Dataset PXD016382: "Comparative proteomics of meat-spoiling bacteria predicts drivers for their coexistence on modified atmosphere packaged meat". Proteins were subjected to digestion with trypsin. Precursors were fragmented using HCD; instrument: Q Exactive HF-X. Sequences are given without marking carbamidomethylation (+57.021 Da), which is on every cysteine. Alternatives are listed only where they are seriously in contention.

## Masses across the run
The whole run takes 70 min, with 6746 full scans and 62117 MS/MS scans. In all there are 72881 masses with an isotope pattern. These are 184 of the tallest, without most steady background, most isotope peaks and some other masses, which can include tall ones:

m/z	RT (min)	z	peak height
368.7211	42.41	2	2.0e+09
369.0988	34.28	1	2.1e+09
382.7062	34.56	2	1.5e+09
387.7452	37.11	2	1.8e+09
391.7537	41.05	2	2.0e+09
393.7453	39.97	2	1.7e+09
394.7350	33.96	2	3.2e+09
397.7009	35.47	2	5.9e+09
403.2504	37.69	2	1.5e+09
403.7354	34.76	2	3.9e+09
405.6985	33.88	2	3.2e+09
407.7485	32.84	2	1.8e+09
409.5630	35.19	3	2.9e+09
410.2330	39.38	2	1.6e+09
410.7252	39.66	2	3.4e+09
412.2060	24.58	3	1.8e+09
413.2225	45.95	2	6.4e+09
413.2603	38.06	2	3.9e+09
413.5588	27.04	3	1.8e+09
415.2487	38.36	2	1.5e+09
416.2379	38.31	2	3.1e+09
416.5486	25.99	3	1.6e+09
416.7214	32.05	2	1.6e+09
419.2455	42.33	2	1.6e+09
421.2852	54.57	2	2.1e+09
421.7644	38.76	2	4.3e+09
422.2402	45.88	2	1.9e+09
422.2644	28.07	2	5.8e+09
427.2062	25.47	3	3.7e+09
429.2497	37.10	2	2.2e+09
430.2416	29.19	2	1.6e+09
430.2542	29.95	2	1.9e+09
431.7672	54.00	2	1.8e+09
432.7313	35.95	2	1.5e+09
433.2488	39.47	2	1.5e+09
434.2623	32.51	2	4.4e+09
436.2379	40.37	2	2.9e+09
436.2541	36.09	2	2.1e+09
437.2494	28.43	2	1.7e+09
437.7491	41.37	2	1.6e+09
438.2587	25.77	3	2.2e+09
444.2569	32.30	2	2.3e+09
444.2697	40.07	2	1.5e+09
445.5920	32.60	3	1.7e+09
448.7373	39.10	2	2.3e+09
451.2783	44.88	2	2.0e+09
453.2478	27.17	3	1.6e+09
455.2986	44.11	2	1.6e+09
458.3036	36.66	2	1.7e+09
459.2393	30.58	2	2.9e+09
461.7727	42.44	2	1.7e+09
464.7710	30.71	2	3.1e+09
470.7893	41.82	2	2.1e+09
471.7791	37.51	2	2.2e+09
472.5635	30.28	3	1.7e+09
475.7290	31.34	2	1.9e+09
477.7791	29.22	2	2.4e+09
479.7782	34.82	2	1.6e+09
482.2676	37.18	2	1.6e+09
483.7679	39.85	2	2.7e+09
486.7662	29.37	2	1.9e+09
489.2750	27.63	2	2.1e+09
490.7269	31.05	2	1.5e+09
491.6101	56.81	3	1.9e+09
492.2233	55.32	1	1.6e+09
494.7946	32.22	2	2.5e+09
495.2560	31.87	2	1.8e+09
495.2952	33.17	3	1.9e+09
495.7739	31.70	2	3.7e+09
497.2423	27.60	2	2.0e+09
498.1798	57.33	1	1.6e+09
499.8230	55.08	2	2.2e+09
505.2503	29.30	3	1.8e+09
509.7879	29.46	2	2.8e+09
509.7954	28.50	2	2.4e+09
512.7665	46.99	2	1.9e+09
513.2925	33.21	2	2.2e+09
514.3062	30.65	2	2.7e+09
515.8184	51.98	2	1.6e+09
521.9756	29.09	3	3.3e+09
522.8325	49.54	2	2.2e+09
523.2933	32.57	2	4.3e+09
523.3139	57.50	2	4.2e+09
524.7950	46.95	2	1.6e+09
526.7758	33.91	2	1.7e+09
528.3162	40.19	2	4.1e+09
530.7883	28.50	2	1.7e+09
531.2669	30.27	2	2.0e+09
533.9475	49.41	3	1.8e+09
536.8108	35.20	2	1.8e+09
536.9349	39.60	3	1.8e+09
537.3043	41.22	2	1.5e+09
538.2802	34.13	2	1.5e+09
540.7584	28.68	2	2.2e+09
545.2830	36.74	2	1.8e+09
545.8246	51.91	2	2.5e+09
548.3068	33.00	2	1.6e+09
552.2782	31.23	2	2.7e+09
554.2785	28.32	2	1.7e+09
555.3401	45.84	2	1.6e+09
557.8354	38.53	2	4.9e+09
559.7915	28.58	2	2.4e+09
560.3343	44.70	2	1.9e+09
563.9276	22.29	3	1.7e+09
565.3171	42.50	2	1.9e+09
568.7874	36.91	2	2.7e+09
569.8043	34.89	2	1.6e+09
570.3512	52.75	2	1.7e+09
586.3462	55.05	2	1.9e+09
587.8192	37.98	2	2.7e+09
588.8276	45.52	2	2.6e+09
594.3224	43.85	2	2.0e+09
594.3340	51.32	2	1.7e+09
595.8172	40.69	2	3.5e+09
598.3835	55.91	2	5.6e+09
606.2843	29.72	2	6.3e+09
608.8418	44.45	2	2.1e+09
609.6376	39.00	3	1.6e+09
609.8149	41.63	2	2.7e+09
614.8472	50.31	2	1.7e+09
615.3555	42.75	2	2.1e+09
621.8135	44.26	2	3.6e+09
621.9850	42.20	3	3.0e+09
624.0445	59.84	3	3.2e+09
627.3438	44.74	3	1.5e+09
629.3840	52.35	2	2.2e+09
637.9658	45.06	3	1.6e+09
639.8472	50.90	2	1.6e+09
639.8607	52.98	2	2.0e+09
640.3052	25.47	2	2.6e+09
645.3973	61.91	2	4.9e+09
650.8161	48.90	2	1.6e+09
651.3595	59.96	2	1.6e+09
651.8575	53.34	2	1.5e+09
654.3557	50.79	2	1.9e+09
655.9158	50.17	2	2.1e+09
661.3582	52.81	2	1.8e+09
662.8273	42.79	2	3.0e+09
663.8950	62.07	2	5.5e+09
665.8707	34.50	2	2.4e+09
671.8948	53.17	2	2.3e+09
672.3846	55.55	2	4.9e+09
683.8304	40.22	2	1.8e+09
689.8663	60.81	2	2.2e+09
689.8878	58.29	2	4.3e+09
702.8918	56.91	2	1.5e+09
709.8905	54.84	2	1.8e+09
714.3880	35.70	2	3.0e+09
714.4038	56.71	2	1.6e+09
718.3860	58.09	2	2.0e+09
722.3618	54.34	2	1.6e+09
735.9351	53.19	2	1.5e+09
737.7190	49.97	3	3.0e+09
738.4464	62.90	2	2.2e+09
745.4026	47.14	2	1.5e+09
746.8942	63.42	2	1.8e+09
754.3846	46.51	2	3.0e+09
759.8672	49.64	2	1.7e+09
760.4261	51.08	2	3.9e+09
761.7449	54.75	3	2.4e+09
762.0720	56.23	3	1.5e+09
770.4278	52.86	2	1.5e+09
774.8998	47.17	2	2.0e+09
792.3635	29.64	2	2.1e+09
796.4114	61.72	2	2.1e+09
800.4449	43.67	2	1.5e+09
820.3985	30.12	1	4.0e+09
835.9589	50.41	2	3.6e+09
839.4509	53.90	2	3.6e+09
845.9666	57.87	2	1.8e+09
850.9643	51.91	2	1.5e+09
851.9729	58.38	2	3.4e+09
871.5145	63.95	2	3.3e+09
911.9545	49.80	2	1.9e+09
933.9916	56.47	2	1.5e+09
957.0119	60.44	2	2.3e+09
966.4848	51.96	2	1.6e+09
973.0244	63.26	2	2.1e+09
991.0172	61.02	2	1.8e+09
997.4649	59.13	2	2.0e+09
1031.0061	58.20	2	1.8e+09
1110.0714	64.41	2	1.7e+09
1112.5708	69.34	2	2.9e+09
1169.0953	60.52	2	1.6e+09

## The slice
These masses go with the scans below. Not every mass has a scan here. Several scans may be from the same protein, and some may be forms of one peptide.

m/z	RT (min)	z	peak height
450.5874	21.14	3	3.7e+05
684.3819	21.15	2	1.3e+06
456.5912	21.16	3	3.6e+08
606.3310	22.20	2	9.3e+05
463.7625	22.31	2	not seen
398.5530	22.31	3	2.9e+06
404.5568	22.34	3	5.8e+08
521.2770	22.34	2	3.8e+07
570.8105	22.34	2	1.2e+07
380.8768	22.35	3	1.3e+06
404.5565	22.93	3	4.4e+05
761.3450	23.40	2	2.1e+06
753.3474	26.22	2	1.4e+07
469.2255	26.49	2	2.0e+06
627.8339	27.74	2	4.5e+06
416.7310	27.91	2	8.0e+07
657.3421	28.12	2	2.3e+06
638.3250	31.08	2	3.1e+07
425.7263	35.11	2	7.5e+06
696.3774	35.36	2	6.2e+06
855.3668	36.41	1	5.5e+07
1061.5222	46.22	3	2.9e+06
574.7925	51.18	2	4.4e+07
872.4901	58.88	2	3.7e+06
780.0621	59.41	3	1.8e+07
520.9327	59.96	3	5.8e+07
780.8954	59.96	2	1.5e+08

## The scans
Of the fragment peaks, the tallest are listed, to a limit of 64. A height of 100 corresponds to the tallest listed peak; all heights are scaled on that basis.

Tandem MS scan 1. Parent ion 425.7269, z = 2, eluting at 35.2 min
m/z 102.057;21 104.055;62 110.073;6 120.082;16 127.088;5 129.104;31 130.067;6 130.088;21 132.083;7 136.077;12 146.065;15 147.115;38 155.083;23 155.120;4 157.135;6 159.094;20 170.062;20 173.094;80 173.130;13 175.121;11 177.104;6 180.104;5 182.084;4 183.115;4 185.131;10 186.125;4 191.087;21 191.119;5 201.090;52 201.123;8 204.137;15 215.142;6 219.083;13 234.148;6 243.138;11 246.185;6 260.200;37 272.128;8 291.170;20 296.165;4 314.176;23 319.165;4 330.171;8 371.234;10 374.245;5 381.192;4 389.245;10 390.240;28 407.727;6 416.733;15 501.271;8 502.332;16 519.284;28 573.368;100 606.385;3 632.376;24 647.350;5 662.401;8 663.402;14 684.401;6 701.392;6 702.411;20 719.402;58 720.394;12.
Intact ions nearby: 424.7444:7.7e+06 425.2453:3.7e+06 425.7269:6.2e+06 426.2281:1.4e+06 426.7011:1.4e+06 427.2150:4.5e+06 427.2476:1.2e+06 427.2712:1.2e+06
Top candidate: MSIEVGSK, secure, 99%
Fragment ions: 147.12 [y1+], 234.15 [y2+], 291.17 [y3+], 390.24 [y4+], 519.28 [y5+], 632.38 [y6+], 719.40 [y7+], 219.08 [b2+], 129.10 [y1-H2O+], 130.09 [y1-NH3+], 501.27 [y5-H2O+], 701.39 [y7-H2O+], 191.09 [a2+], 330.17 [internal-SIE], 102.06 [imm E], 104.06 [imm M]

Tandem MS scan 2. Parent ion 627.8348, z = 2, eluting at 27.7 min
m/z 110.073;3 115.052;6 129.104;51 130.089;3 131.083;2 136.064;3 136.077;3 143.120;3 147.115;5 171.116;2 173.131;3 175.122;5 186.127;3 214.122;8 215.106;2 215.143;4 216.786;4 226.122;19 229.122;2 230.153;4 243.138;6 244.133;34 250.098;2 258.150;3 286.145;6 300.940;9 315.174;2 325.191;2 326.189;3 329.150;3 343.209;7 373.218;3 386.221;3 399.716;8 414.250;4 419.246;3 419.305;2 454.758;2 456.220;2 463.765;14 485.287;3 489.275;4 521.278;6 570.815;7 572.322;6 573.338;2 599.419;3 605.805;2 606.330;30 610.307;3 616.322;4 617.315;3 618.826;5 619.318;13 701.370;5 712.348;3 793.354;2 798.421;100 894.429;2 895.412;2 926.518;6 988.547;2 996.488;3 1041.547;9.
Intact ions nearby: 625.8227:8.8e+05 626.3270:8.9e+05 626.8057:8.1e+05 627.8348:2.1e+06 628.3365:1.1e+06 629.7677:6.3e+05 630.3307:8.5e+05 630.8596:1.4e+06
Top candidate: [Carbamyl]-AVDKPESAAPAR, probable, 85%
Fragment ions: 175.12 [y1+], 343.21 [y3+], 414.25 [y4+], 485.29 [y5+], 572.32 [y6+], 701.37 [y7+], 798.42 [y8+], 399.72 [y8++], 926.52 [y9+], 463.77 [y9++], 1041.55 [y10+], 521.28 [y10++], 570.82 [y11++], 115.05 [b1+], 214.12 [b2+], 329.15 [b3+], 326.19 [y3-NH3+], 454.76 [y9-H2O++], 186.13 [a2+], 618.83 [precursor-H2O++], 619.32 [precursor-NH3++], 215.11 [internal-VD], 244.13 [internal-DK]

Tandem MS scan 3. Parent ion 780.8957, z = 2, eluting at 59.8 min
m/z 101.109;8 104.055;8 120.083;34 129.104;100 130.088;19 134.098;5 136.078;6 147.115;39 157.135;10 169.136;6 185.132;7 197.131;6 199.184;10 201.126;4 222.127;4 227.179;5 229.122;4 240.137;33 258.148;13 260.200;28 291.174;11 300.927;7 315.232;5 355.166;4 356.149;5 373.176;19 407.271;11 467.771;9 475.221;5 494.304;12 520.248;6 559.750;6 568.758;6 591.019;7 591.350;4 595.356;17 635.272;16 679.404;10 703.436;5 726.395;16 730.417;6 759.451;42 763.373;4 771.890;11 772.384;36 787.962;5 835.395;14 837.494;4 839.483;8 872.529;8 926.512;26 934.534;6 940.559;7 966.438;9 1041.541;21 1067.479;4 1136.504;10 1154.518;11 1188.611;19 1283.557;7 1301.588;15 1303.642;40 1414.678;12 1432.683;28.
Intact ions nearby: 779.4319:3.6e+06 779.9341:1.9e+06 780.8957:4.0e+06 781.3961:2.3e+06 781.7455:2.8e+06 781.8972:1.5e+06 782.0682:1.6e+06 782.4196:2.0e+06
Top candidate: KEDFDSLMTSFLK, secure, 99%
Fragment ions: 147.12 [y1+], 260.20 [y2+], 407.27 [y3+], 494.30 [y4+], 595.36 [y5+], 726.40 [y6+], 839.48 [y7+], 926.51 [y8+], 1041.54 [y9+], 1188.61 [y10+], 1303.64 [y11+], 1432.68 [y12+], 258.15 [b2+], 373.18 [b3+], 520.25 [b4+], 635.27 [b5+], 835.40 [b7+], 966.44 [b8+], 1067.48 [b9+], 1154.52 [b10+], 1301.59 [b11+], 1414.68 [b12+], 129.10 [y1-H2O+], 130.09 [y1-NH3+], 240.14 [b2-H2O+], 355.17 [b3-H2O+], 356.15 [b3-NH3+], 1136.50 [b10-H2O+], 568.76 [b10-H2O++], 101.11 [a1+], 771.89 [precursor-H2O++], 772.38 [precursor-NH3++], 201.13 [internal-SL], 104.06 [imm M], 120.08 [imm F]

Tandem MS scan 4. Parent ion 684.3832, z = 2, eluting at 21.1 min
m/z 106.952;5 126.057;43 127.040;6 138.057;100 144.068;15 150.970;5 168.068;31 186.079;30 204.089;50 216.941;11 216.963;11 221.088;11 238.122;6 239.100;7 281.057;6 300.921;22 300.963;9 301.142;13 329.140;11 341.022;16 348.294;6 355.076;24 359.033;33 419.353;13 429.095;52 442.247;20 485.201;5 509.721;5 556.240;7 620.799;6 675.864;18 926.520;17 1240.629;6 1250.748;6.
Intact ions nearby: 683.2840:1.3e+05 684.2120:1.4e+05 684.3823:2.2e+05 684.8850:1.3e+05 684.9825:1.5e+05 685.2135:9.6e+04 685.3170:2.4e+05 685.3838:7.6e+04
Top candidate: RAVDKPESAAPAR, uncertain, 60%
Fragment ions: 926.52 [y9+], 442.25 [b4+], 675.86 [precursor-NH3++]

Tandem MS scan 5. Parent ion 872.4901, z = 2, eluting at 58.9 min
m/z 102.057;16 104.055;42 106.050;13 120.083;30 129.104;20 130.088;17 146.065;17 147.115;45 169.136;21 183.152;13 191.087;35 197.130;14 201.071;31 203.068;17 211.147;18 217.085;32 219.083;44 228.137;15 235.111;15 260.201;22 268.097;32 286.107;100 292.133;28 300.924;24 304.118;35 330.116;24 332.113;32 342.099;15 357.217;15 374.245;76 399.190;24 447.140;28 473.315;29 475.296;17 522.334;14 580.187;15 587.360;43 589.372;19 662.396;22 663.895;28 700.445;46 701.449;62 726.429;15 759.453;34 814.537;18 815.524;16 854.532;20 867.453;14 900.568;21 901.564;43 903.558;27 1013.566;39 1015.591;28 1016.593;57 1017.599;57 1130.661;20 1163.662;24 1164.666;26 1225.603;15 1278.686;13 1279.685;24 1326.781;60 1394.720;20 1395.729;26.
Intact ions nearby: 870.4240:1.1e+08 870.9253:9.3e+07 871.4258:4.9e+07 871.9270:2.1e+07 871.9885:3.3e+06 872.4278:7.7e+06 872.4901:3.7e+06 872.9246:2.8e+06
Top candidate: DSTLPVNLTDIVTVQK as its M+1 isotope, secure, 99%
Fragment ions: 147.12 [y1+], 374.25 [y3+], 475.30 [y4+], 1130.66 [y10+], 1326.78 [y12+], 663.90 [y12++], 203.07 [b2+], 304.12 [b3+], 129.10 [y1-H2O+], 130.09 [y1-NH3+], 357.22 [y3-NH3+], 286.11 [b3-H2O+], 399.19 [b4-H2O+]

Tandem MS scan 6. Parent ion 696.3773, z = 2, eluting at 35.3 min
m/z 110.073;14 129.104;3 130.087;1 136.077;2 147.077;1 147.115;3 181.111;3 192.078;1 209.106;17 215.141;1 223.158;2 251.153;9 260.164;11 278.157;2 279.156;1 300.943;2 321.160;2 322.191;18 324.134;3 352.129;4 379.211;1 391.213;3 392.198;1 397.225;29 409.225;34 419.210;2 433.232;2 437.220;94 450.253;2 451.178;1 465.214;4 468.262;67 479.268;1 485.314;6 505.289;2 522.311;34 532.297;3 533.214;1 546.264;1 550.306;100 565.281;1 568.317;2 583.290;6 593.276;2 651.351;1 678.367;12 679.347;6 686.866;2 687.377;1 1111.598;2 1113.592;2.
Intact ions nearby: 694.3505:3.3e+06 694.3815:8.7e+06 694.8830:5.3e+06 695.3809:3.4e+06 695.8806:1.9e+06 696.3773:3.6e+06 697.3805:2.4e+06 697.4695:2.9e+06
Top candidate: unknown

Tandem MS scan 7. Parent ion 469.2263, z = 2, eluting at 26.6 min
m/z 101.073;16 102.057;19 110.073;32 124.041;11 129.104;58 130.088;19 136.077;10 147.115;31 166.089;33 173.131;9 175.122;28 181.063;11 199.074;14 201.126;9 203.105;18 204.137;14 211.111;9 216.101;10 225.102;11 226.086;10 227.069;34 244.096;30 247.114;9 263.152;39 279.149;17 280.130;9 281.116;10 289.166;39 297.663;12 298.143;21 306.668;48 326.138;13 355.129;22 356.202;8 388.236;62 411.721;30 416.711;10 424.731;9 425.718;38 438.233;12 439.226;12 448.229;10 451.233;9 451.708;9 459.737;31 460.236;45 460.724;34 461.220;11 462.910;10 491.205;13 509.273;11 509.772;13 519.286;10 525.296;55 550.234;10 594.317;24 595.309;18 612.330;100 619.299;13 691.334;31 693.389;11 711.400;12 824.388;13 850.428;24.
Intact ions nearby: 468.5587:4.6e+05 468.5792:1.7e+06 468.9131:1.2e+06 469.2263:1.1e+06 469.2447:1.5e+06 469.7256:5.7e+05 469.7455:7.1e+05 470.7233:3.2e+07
Top candidate: VM[Oxidation]SIGDDGK, probable, 90%
Fragment ions: 147.12 [y1+], 204.14 [y2+], 691.33 [y7+], 247.11 [b2+], 129.10 [y1-H2O+], 130.09 [y1-NH3+]

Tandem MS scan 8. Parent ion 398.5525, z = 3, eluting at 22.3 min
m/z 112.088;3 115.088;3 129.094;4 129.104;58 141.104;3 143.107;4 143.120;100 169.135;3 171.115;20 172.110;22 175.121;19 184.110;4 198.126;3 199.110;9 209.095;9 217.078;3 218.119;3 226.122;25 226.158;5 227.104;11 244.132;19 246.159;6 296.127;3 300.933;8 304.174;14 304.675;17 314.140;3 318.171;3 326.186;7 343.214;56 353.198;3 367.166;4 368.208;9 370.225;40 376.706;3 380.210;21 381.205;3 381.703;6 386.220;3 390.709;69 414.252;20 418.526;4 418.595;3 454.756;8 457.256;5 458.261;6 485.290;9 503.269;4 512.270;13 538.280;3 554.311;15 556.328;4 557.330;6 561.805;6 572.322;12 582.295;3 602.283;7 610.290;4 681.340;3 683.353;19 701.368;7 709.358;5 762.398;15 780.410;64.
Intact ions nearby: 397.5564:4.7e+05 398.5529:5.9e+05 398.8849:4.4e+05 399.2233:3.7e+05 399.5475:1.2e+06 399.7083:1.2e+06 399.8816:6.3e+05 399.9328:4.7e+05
Top candidate: no reliable match

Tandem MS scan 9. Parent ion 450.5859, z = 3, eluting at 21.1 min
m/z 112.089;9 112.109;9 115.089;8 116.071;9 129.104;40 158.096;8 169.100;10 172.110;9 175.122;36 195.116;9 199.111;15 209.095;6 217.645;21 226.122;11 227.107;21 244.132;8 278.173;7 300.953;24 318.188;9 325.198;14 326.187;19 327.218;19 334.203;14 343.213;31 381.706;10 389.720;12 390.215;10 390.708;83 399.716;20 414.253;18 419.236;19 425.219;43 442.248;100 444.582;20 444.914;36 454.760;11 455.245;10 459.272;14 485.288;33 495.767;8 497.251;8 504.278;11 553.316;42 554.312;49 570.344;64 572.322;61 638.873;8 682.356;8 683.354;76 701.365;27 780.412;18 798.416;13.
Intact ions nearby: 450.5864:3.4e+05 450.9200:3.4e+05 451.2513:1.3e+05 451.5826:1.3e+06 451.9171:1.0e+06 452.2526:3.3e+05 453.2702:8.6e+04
Relative to scan 2, this peptide measures about 95.08 Da heavier. Shared peaks include that scan's y1+, y3+, y4+, y5+ and y6+.
Top candidate: RAVDKPE[Dehydrated]SAAPAR, favoured, 70%; alternatively RAVDKPES[Dehydrated]AAPAR, outside chance, 20%
Positional isomers that this scan does not fully resolve.
Fragment ions for the first candidate: 175.12 [y1+], 343.21 [y3+], 172.11 [y3++], 414.25 [y4+], 485.29 [y5+], 572.32 [y6+], 683.35 [y7+], 780.41 [y8+], 390.71 [y8++], 454.76 [y9++], 327.22 [b3+], 442.25 [b4+], 570.34 [b5+], 334.20 [b6++], 389.72 [b7++], 504.28 [b10++], 158.10 [y1-NH3+], 326.19 [y3-NH3+], 554.31 [y6-H2O+], 381.71 [y8-H2O++], 425.22 [b4-NH3+], 553.32 [b5-NH3+], 325.20 [b6-H2O++], 495.77 [b10-NH3++], 444.58 [precursor-H2O+++], 444.91 [precursor-NH3+++], 169.10 [internal-AP], 209.10 [internal-PE[Dehydrated]], 244.13 [internal-DK], 112.09 [imm R-NH3]

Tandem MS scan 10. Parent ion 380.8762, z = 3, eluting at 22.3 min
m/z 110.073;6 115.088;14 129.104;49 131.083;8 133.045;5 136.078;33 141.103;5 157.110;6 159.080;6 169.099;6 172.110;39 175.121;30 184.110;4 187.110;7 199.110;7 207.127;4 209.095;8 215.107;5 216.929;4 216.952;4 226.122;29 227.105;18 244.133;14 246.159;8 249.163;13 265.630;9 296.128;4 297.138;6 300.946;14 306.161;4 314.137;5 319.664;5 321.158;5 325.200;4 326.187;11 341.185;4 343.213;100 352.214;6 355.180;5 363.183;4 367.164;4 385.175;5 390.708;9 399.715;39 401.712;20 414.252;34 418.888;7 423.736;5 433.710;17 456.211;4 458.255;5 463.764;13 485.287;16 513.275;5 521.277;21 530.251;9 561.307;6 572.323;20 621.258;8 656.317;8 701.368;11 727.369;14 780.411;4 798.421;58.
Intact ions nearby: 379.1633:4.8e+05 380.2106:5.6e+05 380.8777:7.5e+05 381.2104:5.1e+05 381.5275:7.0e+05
Relative to scan 2, the neutral mass is about 114.05 Da lighter. Recurring here: scan 2's y4+, y5+, y6+, y7+, y8+, y8++, y9++ and y10++. Moved by the same mass: scan 2's b3+ to 215.11 (b2+ here).
Top candidate: VDKPESAAPAR, secure, 99%
Fragment ions: 175.12 [y1+], 246.16 [y2+], 343.21 [y3+], 172.11 [y3++], 414.25 [y4+], 485.29 [y5+], 572.32 [y6+], 701.37 [y7+], 798.42 [y8+], 399.72 [y8++], 463.76 [y9++], 521.28 [y10++], 215.11 [b2+], 727.37 [b7+], 157.11 [y1-H2O+], 325.20 [y3-H2O+], 326.19 [y3-NH3+], 780.41 [y8-H2O+], 390.71 [y8-H2O++], 319.66 [b6-H2O++], 187.11 [a2+], 131.08 [internal-SA-CO], 141.10 [internal-AP-CO], 159.08 [internal-SA], 169.10 [internal-AP], 199.11 [internal-PE-CO], 209.10 [internal-PE-H2O], 227.11 [internal-PE], 244.13 [internal-DK], 296.13 [internal-PES-H2O], 314.14 [internal-PES], 341.19 [internal-DKP], 385.18 [internal-PESA]

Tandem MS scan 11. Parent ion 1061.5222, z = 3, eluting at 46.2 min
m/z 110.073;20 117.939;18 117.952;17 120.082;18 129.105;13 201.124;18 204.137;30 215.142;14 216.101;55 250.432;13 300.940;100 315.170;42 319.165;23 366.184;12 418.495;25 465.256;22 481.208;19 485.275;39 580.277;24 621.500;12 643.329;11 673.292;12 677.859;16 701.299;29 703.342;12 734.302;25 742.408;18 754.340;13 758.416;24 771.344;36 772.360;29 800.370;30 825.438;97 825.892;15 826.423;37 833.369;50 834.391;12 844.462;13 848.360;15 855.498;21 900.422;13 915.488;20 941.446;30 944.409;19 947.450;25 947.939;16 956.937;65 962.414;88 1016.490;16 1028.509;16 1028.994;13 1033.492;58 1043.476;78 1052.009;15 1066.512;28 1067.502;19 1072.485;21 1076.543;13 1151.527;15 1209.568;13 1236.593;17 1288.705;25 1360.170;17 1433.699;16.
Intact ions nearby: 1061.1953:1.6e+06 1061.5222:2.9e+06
Top candidate: no peptide assigned

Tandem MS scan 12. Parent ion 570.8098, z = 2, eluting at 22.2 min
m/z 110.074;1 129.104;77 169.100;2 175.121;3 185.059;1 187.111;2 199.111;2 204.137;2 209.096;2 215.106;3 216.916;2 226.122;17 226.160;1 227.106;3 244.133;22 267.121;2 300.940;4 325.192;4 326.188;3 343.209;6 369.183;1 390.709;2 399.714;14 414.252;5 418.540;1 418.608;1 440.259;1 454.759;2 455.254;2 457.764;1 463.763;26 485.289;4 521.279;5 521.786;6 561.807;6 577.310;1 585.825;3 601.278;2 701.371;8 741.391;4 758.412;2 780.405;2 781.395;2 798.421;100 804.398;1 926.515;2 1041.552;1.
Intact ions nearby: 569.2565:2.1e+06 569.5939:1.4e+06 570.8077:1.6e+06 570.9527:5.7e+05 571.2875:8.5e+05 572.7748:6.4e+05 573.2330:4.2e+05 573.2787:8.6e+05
The same neutral mass as scan 10, at another charge and at about the same time. Recurring here: scan 10's y3+, y4+, y5+, y7+, y8+, y8++, y9++ and y10++.
Top candidate: VDKPESAAPAR, secure, 99%
Fragment ions: 175.12 [y1+], 343.21 [y3+], 414.25 [y4+], 485.29 [y5+], 701.37 [y7+], 798.42 [y8+], 399.71 [y8++], 926.52 [y9+], 463.76 [y9++], 1041.55 [y10+], 521.28 [y10++], 215.11 [b2+], 440.26 [b4+], 326.19 [y3-NH3+], 780.41 [y8-H2O+], 781.40 [y8-NH3+], 390.71 [y8-H2O++], 454.76 [y9-H2O++], 455.25 [y9-NH3++], 325.19 [b3-H2O+], 187.11 [a2+], 561.81 [precursor-H2O++], 169.10 [internal-AP], 199.11 [internal-PE-CO], 209.10 [internal-PE-H2O], 226.16 [internal-KP], 227.11 [internal-PE], 244.13 [internal-DK]

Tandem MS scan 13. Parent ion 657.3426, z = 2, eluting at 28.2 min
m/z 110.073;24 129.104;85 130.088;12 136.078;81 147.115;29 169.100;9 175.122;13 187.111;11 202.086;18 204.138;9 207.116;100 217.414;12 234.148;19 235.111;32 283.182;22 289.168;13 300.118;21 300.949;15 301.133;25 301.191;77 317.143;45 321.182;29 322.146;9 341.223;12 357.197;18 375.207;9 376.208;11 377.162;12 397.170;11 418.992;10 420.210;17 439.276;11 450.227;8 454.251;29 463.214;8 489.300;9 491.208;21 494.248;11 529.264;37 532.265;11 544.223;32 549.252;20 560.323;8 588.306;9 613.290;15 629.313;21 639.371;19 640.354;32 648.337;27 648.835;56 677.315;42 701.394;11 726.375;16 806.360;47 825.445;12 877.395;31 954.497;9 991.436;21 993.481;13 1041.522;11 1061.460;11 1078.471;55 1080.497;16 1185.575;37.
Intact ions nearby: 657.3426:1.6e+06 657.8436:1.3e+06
Top candidate: KGSSEVLYESSK, secure, 99%
Fragment ions: 147.12 [y1+], 234.15 [y2+], 321.18 [y3+], 450.23 [y4+], 613.29 [y5+], 726.38 [y6+], 825.45 [y7+], 954.50 [y8+], 1041.52 [y9+], 1185.58 [y11+], 588.31 [b6+], 701.39 [b7+], 129.10 [y1-H2O+], 130.09 [y1-NH3+], 169.10 [b2-NH3+], 648.34 [precursor-H2O++], 648.84 [precursor-NH3++], 136.08 [imm Y]
Another precursor seems to contribute: AYSNAEQEMNR/2 at m/z 656.79, with 175.12 [y1+], 235.11 [b2+], 289.17 [y2+], 322.15 [b3+], 420.21 [y3+], 549.25 [y4+], 677.32 [y5+], 806.36 [y6+], 877.40 [y7+], 991.44 [y8+], 1078.47 [y9+]

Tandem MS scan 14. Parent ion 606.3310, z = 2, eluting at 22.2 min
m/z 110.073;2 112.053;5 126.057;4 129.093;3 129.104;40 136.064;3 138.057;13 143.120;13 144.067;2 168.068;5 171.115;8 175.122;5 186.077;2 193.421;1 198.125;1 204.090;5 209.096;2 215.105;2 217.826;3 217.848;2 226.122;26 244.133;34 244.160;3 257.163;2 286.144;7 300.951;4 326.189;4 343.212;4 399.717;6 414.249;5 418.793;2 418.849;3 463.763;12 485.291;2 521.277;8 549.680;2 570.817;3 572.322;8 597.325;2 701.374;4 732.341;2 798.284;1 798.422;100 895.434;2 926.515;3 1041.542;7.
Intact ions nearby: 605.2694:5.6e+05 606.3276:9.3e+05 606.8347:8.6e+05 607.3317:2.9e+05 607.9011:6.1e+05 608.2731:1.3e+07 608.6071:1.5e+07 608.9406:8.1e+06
Compared with scan 2, the neutral mass is about 43.01 Da lighter. Recurring here: that scan's y7+, y8+, y8++, y9+, y9++, y10+, y10++ and y11++. Moved by the same mass: scan 2's b2+ to 171.12, b3+ to 286.14.
Top candidate: AVDKPESAAPAR, secure, 99%
Fragment ions: 175.12 [y1+], 343.21 [y3+], 414.25 [y4+], 485.29 [y5+], 572.32 [y6+], 701.37 [y7+], 798.42 [y8+], 399.72 [y8++], 926.52 [y9+], 463.76 [y9++], 1041.54 [y10+], 521.28 [y10++], 570.82 [y11++], 171.12 [b2+], 286.14 [b3+], 326.19 [y3-NH3+], 143.12 [a2+], 597.33 [precursor-H2O++], 215.11 [internal-VD], 244.13 [internal-DK]

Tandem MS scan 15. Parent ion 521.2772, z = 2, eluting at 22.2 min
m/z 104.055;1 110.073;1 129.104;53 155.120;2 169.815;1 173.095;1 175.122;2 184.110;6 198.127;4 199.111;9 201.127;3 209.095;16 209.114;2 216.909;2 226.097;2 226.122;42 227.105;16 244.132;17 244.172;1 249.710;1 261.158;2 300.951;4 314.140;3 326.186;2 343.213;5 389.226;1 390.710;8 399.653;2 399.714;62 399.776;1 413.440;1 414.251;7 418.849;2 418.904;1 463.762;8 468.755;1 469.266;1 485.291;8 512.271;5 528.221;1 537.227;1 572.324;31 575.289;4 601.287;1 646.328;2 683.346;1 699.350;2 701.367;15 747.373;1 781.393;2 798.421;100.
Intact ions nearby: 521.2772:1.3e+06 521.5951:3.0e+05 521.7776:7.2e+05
Relative to scan 12, the neutral mass is about 99.07 Da lighter. The two peak together, so the shorter may have broken off the longer in the ion source. Shared peaks include scan 12's y1+, y3+, y4+, y5+, y7+, y8+, y8++ and y9++.
Top candidate: DKPESAAPAR, secure, 99%
Fragment ions: 175.12 [y1+], 343.21 [y3+], 414.25 [y4+], 485.29 [y5+], 572.32 [y6+], 701.37 [y7+], 798.42 [y8+], 399.71 [y8++], 463.76 [y9++], 244.13 [b2+], 326.19 [y3-NH3+], 781.39 [y8-NH3+], 390.71 [y8-H2O++], 226.12 [b2-H2O+], 227.11 [b2-NH3+], 512.27 [precursor-H2O++], 314.14 [internal-PES]

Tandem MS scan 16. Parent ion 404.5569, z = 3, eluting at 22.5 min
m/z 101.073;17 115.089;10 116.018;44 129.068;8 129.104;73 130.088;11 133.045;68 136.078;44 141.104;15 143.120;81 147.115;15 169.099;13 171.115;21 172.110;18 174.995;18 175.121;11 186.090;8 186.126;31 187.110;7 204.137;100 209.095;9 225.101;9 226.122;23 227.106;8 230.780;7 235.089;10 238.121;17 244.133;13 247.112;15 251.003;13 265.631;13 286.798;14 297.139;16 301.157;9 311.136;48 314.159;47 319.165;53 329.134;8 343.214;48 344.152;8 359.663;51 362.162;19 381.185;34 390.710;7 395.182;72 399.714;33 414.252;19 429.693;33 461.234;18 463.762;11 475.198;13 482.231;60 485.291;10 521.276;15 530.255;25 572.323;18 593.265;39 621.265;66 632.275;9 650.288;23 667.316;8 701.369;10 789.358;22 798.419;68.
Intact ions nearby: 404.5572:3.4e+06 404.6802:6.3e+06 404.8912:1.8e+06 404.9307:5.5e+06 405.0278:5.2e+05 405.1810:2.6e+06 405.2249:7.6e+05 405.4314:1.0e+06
Same neutral mass as scan 14, in a different charge state and at about the same time. Recurring here: scan 14's y4+, y5+, y6+, y7+, y8+, y8++, y9++ and y10++.
Top candidate: AVDKPESAAPAR, secure, 99%
Fragment ions: 175.12 [y1+], 343.21 [y3+], 172.11 [y3++], 414.25 [y4+], 485.29 [y5+], 572.32 [y6+], 701.37 [y7+], 798.42 [y8+], 399.71 [y8++], 463.76 [y9++], 521.28 [y10++], 171.12 [b2+], 390.71 [y8-H2O++], 143.12 [a2+]
Another precursor seems to contribute: SHHVCPACGQYDGK/4 at m/z 404.68, with 147.12 [y1+], 204.14 [y2+], 225.10 [b2+], 319.17 [y3+], 362.16 [b3+], 461.23 [b4+], 482.23 [y4+], 621.27 [b5+], 667.32 [y6+], 789.36 [b7+]

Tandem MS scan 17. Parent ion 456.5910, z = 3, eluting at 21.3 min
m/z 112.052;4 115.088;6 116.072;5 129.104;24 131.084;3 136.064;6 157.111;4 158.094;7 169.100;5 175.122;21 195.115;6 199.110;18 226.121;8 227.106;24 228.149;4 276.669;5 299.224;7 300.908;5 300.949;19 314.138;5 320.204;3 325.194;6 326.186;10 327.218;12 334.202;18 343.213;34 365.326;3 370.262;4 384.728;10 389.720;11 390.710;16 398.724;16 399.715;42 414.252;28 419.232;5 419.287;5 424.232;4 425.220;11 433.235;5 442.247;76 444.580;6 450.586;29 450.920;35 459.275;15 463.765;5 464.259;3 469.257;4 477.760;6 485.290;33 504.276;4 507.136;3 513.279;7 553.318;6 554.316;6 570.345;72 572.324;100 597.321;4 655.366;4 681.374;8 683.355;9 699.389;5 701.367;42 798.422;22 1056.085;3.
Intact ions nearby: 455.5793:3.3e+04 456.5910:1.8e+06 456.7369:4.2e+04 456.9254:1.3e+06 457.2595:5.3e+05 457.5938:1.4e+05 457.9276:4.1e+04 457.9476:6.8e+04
Against scan 16, this peptide measures about 156.10 Da heavier. The peaks in common include that scan's y3+, y4+, y5+, y6+, y7+, y8+, y8++ and y9++. Shifted by that mass: scan 16's b2+ to 327.22 (b3+ here).
Top candidate: RAVDKPESAAPAR, secure, 99%
Fragment ions: 175.12 [y1+], 343.21 [y3+], 414.25 [y4+], 485.29 [y5+], 572.32 [y6+], 701.37 [y7+], 798.42 [y8+], 399.72 [y8++], 463.77 [y9++], 228.15 [b2+], 327.22 [b3+], 442.25 [b4+], 570.35 [b5+], 334.20 [b6++], 398.72 [b7++], 477.76 [b9++], 513.28 [b10++], 597.32 [b12++], 157.11 [y1-H2O+], 158.09 [y1-NH3+], 326.19 [y3-NH3+], 554.32 [y6-H2O+], 683.36 [y7-H2O+], 390.71 [y8-H2O++], 424.23 [b4-H2O+], 425.22 [b4-NH3+], 553.32 [b5-NH3+], 276.67 [b5-H2O++], 325.19 [b6-H2O++], 389.72 [b7-H2O++], 433.24 [b8-H2O++], 504.28 [b10-H2O++], 299.22 [a3+], 450.59 [precursor-H2O+++], 450.92 [precursor-NH3+++], 169.10 [internal-AP], 199.11 [internal-PE-CO], 227.11 [internal-PE], 314.14 [internal-PES]

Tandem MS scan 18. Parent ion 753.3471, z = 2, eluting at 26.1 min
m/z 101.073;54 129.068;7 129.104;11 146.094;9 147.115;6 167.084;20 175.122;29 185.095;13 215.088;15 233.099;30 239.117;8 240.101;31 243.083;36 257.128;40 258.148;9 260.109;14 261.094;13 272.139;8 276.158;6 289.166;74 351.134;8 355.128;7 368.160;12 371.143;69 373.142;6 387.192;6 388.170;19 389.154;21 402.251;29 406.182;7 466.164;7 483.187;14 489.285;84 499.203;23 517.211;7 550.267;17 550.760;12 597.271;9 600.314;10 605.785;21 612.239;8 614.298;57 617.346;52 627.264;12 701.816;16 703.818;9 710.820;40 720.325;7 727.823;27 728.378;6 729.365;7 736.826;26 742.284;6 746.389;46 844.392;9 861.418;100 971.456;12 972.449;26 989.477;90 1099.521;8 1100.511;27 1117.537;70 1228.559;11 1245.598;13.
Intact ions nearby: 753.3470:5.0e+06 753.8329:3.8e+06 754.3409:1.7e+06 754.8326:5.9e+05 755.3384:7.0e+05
Top candidate: EMQQQDEQSINR, secure, 99%
Fragment ions: 175.12 [y1+], 289.17 [y2+], 402.25 [y3+], 489.29 [y4+], 617.35 [y5+], 746.39 [y6+], 861.42 [y7+], 989.48 [y8+], 1117.54 [y9+], 1245.60 [y10+], 261.09 [b2+], 389.15 [b3+], 517.21 [b4+], 272.14 [y2-NH3+], 600.31 [y5-NH3+], 728.38 [y6-H2O+], 729.37 [y6-NH3+], 844.39 [y7-NH3+], 972.45 [y8-NH3+], 1099.52 [y9-H2O+], 1100.51 [y9-NH3+], 550.27 [y9-H2O++], 550.76 [y9-NH3++], 614.30 [y10-H2O++], 243.08 [b2-H2O+], 371.14 [b3-H2O+], 499.20 [b4-H2O+], 627.26 [b5-H2O+], 233.10 [a2+], 257.13 [internal-QQ], 260.11 [internal-MQ], 355.13 [internal-QDE-H2O], 373.14 [internal-QDE], 388.17 [internal-MQQ], 101.07 [imm Q]

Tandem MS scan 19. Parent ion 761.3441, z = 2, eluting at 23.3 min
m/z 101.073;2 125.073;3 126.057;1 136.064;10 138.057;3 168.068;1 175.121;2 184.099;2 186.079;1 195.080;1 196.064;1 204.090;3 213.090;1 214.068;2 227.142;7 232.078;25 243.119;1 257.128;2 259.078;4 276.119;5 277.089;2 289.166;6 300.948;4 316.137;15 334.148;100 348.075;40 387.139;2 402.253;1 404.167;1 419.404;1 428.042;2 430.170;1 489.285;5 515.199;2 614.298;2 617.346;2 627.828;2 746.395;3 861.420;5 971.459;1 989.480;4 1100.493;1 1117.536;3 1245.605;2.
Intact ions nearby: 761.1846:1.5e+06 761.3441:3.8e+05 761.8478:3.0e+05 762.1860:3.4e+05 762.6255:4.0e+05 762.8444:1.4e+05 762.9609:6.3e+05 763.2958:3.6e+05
Against scan 18, the neutral mass is about 15.99 Da heavier. Recurring here: scan 18's y3+, y4+, y5+, y6+, y7+, y8+, y9+ and y10+. Moved by the same mass: scan 18's b2+ to 277.09.
Top candidate: EM[Oxidation]QQQDEQSINR, secure, 99%
Fragment ions: 175.12 [y1+], 289.17 [y2+], 402.25 [y3+], 489.29 [y4+], 617.35 [y5+], 746.40 [y6+], 861.42 [y7+], 989.48 [y8+], 1117.54 [y9+], 1245.61 [y10+], 277.09 [b2+], 614.30 [y10-H2O++], 213.09 [b2-CH4SO+], 259.08 [b2-H2O+], 387.14 [b3-H2O+], 515.20 [b4-H2O+], 101.07 [imm Q]

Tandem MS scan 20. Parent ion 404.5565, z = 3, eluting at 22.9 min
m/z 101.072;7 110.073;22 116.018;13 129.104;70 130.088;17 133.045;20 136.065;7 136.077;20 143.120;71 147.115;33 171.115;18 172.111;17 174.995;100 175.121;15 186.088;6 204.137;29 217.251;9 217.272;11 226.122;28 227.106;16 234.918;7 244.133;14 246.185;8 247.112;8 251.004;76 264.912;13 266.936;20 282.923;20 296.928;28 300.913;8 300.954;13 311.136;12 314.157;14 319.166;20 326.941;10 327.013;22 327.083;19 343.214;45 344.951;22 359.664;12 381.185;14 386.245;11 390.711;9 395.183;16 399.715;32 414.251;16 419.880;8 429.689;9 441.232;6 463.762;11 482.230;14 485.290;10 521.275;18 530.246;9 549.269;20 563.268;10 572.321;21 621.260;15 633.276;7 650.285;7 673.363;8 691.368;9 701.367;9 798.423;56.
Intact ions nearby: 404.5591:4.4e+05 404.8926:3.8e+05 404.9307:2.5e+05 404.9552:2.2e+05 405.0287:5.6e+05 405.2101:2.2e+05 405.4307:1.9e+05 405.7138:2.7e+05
Same neutral mass as scan 14, at another charge. Recurring here: scan 14's y4+, y5+, y6+, y7+, y8+, y8++, y9++ and y10++.
Top candidate: AVDKPESAAPAR, secure, 99%
Fragment ions: 175.12 [y1+], 343.21 [y3+], 172.11 [y3++], 414.25 [y4+], 485.29 [y5+], 572.32 [y6+], 701.37 [y7+], 798.42 [y8+], 399.72 [y8++], 463.76 [y9++], 521.28 [y10++], 171.12 [b2+], 390.71 [y8-H2O++], 143.12 [a2+]

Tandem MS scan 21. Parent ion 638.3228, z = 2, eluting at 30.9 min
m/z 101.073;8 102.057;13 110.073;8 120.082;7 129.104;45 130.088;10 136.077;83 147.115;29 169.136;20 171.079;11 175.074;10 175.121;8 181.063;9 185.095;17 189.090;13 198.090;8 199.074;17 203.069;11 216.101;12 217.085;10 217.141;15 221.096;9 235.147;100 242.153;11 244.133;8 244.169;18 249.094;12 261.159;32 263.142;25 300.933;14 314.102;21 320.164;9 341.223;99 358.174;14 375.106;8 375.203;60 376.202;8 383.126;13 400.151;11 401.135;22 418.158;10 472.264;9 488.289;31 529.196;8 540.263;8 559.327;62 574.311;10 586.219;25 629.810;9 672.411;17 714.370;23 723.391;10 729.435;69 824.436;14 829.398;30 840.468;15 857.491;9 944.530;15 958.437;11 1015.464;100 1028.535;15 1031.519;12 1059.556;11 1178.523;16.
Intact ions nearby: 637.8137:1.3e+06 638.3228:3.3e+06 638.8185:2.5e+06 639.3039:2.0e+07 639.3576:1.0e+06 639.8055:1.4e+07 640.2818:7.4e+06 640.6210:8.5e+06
Top candidate: ESDSQGLAINNK, secure, 99%
Fragment ions: 147.12 [y1+], 261.16 [y2+], 375.20 [y3+], 488.29 [y4+], 559.33 [y5+], 672.41 [y6+], 729.44 [y7+], 857.49 [y8+], 944.53 [y9+], 1059.56 [y10+], 217.09 [b2+], 129.10 [y1-H2O+], 130.09 [y1-NH3+], 244.13 [y2-NH3+], 358.17 [y3-NH3+], 840.47 [y8-NH3+], 199.07 [b2-H2O+], 314.10 [b3-H2O+], 401.14 [b4-H2O+], 529.20 [b5-H2O+], 586.22 [b6-H2O+], 102.06 [a1+], 189.09 [a2+], 629.81 [precursor-NH3++], 175.07 [internal-SD-CO], 198.09 [internal-SQ-H2O], 203.07 [internal-SD], 216.10 [internal-SQ], 242.15 [internal-GLA], 101.07 [imm Q]
Another precursor seems to contribute: VYGEDGGQMPPK/2 at m/z 639.30, with 244.17 [y2+], 263.14 [b2+], 320.16 [b3+], 341.22 [y3+], 472.26 [y4+], 714.37 [y7+], 829.40 [y8+], 958.44 [y9+], 1015.46 [y10+], 1178.52 [y11+]

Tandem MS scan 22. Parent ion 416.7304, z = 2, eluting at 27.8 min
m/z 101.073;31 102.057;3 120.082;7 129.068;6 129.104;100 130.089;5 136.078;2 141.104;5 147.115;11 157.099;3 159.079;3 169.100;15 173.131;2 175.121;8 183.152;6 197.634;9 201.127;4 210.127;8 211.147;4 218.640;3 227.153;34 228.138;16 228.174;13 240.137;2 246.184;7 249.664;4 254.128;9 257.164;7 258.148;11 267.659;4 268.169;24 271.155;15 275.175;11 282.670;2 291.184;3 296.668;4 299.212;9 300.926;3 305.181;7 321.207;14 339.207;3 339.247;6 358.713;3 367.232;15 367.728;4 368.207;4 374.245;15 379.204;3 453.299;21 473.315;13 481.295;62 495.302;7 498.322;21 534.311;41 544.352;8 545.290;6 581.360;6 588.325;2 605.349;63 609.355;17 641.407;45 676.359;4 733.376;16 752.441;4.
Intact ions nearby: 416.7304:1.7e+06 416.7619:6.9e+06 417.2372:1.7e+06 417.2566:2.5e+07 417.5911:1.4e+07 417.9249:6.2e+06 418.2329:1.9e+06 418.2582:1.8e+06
Top candidate: VGDDVTVK, secure, 98%
Fragment ions: 147.12 [y1+], 246.18 [y2+], 676.36 [y6+], 733.38 [y7+], 157.10 [b2+], 130.09 [y1-NH3+], 228.17 [y2-H2O+], 129.10 [a2+]
Another precursor seems to contribute: NRPIQPAVVQK/3 at m/z 417.26, with 271.16 [b2+], 275.18 [y2+], 368.21 [b3+], 374.25 [y3+], 473.32 [y4+], 481.30 [b4+], 544.35 [y5+], 609.36 [b5+], 641.41 [y6+]

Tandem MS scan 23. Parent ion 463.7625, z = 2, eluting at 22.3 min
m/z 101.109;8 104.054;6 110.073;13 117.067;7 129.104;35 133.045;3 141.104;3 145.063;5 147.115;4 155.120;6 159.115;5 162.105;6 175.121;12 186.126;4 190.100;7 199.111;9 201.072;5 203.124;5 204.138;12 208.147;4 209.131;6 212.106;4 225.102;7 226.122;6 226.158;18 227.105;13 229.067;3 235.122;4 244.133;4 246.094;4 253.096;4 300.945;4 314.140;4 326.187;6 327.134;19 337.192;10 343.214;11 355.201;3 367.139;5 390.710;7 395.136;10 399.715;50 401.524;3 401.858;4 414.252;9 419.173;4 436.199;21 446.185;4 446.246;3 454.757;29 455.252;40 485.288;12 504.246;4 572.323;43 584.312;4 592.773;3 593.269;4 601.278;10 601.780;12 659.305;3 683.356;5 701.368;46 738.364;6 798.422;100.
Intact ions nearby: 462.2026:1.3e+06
Compared with scan 15, the neutral mass is about 115.03 Da lighter. Shared peaks include that scan's y1+, y3+, y4+, y5+, y6+, y7+, y8+ and y8++.
Top candidate: KPESAAPAR, secure, 99%
Fragment ions: 175.12 [y1+], 343.21 [y3+], 414.25 [y4+], 485.29 [y5+], 572.32 [y6+], 701.37 [y7+], 798.42 [y8+], 399.72 [y8++], 226.16 [b2+], 355.20 [b3+], 584.31 [b6+], 326.19 [y3-NH3+], 683.36 [y7-H2O+], 390.71 [y8-H2O++], 208.15 [b2-H2O+], 209.13 [b2-NH3+], 337.19 [b3-H2O+], 101.11 [a1+], 454.76 [precursor-H2O++], 455.25 [precursor-NH3++], 199.11 [internal-PE-CO], 227.11 [internal-PE], 314.14 [internal-PES]

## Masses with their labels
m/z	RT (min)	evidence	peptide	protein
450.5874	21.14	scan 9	RAVDKPE[Dehydrated]SAAPAR (site uncertain)	RNA-binding protein S1 (A0A2R8A3D4)
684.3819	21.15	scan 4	RAVDKPESAAPAR (uncertain)	RNA-binding protein S1 (A0A2R8A3D4), if the peptide is right
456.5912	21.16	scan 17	RAVDKPESAAPAR	RNA-binding protein S1 (A0A2R8A3D4)
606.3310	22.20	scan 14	AVDKPESAAPAR	RNA-binding protein S1 (A0A2R8A3D4)
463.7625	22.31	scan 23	KPESAAPAR	RNA-binding protein S1 (A0A2R8A3D4)
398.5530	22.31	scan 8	unassigned	-
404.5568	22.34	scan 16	AVDKPESAAPAR	RNA-binding protein S1 (A0A2R8A3D4)
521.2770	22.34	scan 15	DKPESAAPAR	RNA-binding protein S1 (A0A2R8A3D4)
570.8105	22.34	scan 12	VDKPESAAPAR	RNA-binding protein S1 (A0A2R8A3D4)
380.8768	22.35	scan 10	VDKPESAAPAR	RNA-binding protein S1 (A0A2R8A3D4)
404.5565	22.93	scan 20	AVDKPESAAPAR	RNA-binding protein S1 (A0A2R8A3D4)
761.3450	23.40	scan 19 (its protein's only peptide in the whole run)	EM[Oxidation]QQQDEQSINR	N-acetyltransferase (A0A2R8A1N3) (rests on one peptide)
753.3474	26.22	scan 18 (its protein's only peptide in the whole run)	EMQQQDEQSINR	N-acetyltransferase (A0A2R8A1N3) (rests on one peptide)
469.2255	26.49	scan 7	VM[Oxidation]SIGDDGK	RNA-binding protein S1 (A0A2R8A3D4)
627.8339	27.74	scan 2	[Carbamyl]-AVDKPESAAPAR	RNA-binding protein S1 (A0A2R8A3D4)
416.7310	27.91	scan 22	VGDDVTVK	RNA-binding protein S1 (A0A2R8A3D4)
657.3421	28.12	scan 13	KGSSEVLYESSK	DUF916 and DUF3324 domain-containing protein (A0AAW8RGV7)
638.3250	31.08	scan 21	ESDSQGLAINNK	DUF916 and DUF3324 domain-containing protein (A0AAW8RGV7)
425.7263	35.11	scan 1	MSIEVGSK	RNA-binding protein S1 (A0A2R8A3D4)
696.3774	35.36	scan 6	unassigned	-
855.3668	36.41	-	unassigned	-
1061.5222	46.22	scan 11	unassigned	-
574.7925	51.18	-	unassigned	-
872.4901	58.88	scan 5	DSTLPVNLTDIVTVQK as its M+1 isotope	DUF916 and DUF3324 domain-containing protein (A0AAW8RGV7)
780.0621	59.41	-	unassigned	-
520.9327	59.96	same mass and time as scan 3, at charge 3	KEDFDSLMTSFLK	RNA-binding protein S1 (A0A2R8A3D4)
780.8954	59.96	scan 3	KEDFDSLMTSFLK	RNA-binding protein S1 (A0A2R8A3D4)

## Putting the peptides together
- Scans 1, 2, 3, 7, 9, 10, 12, 14, 15, 16, 17, 20, 22 and 23: 9 peptides of RNA-binding protein S1 (CKN69_09270, A0A2R8A3D4). These scans cover residues 1-8, 52-68, 75-87 and 129-141 of its 166 residues. Scan 4 may belong here too.
- Scans 5, 13 and 21: 3 peptides of DUF916 and DUF3324 domain-containing protein (MX635_13035, A0AAW8RGV7). These scans cover residues 102-117, 161-172 and 232-243 of its 371 residues.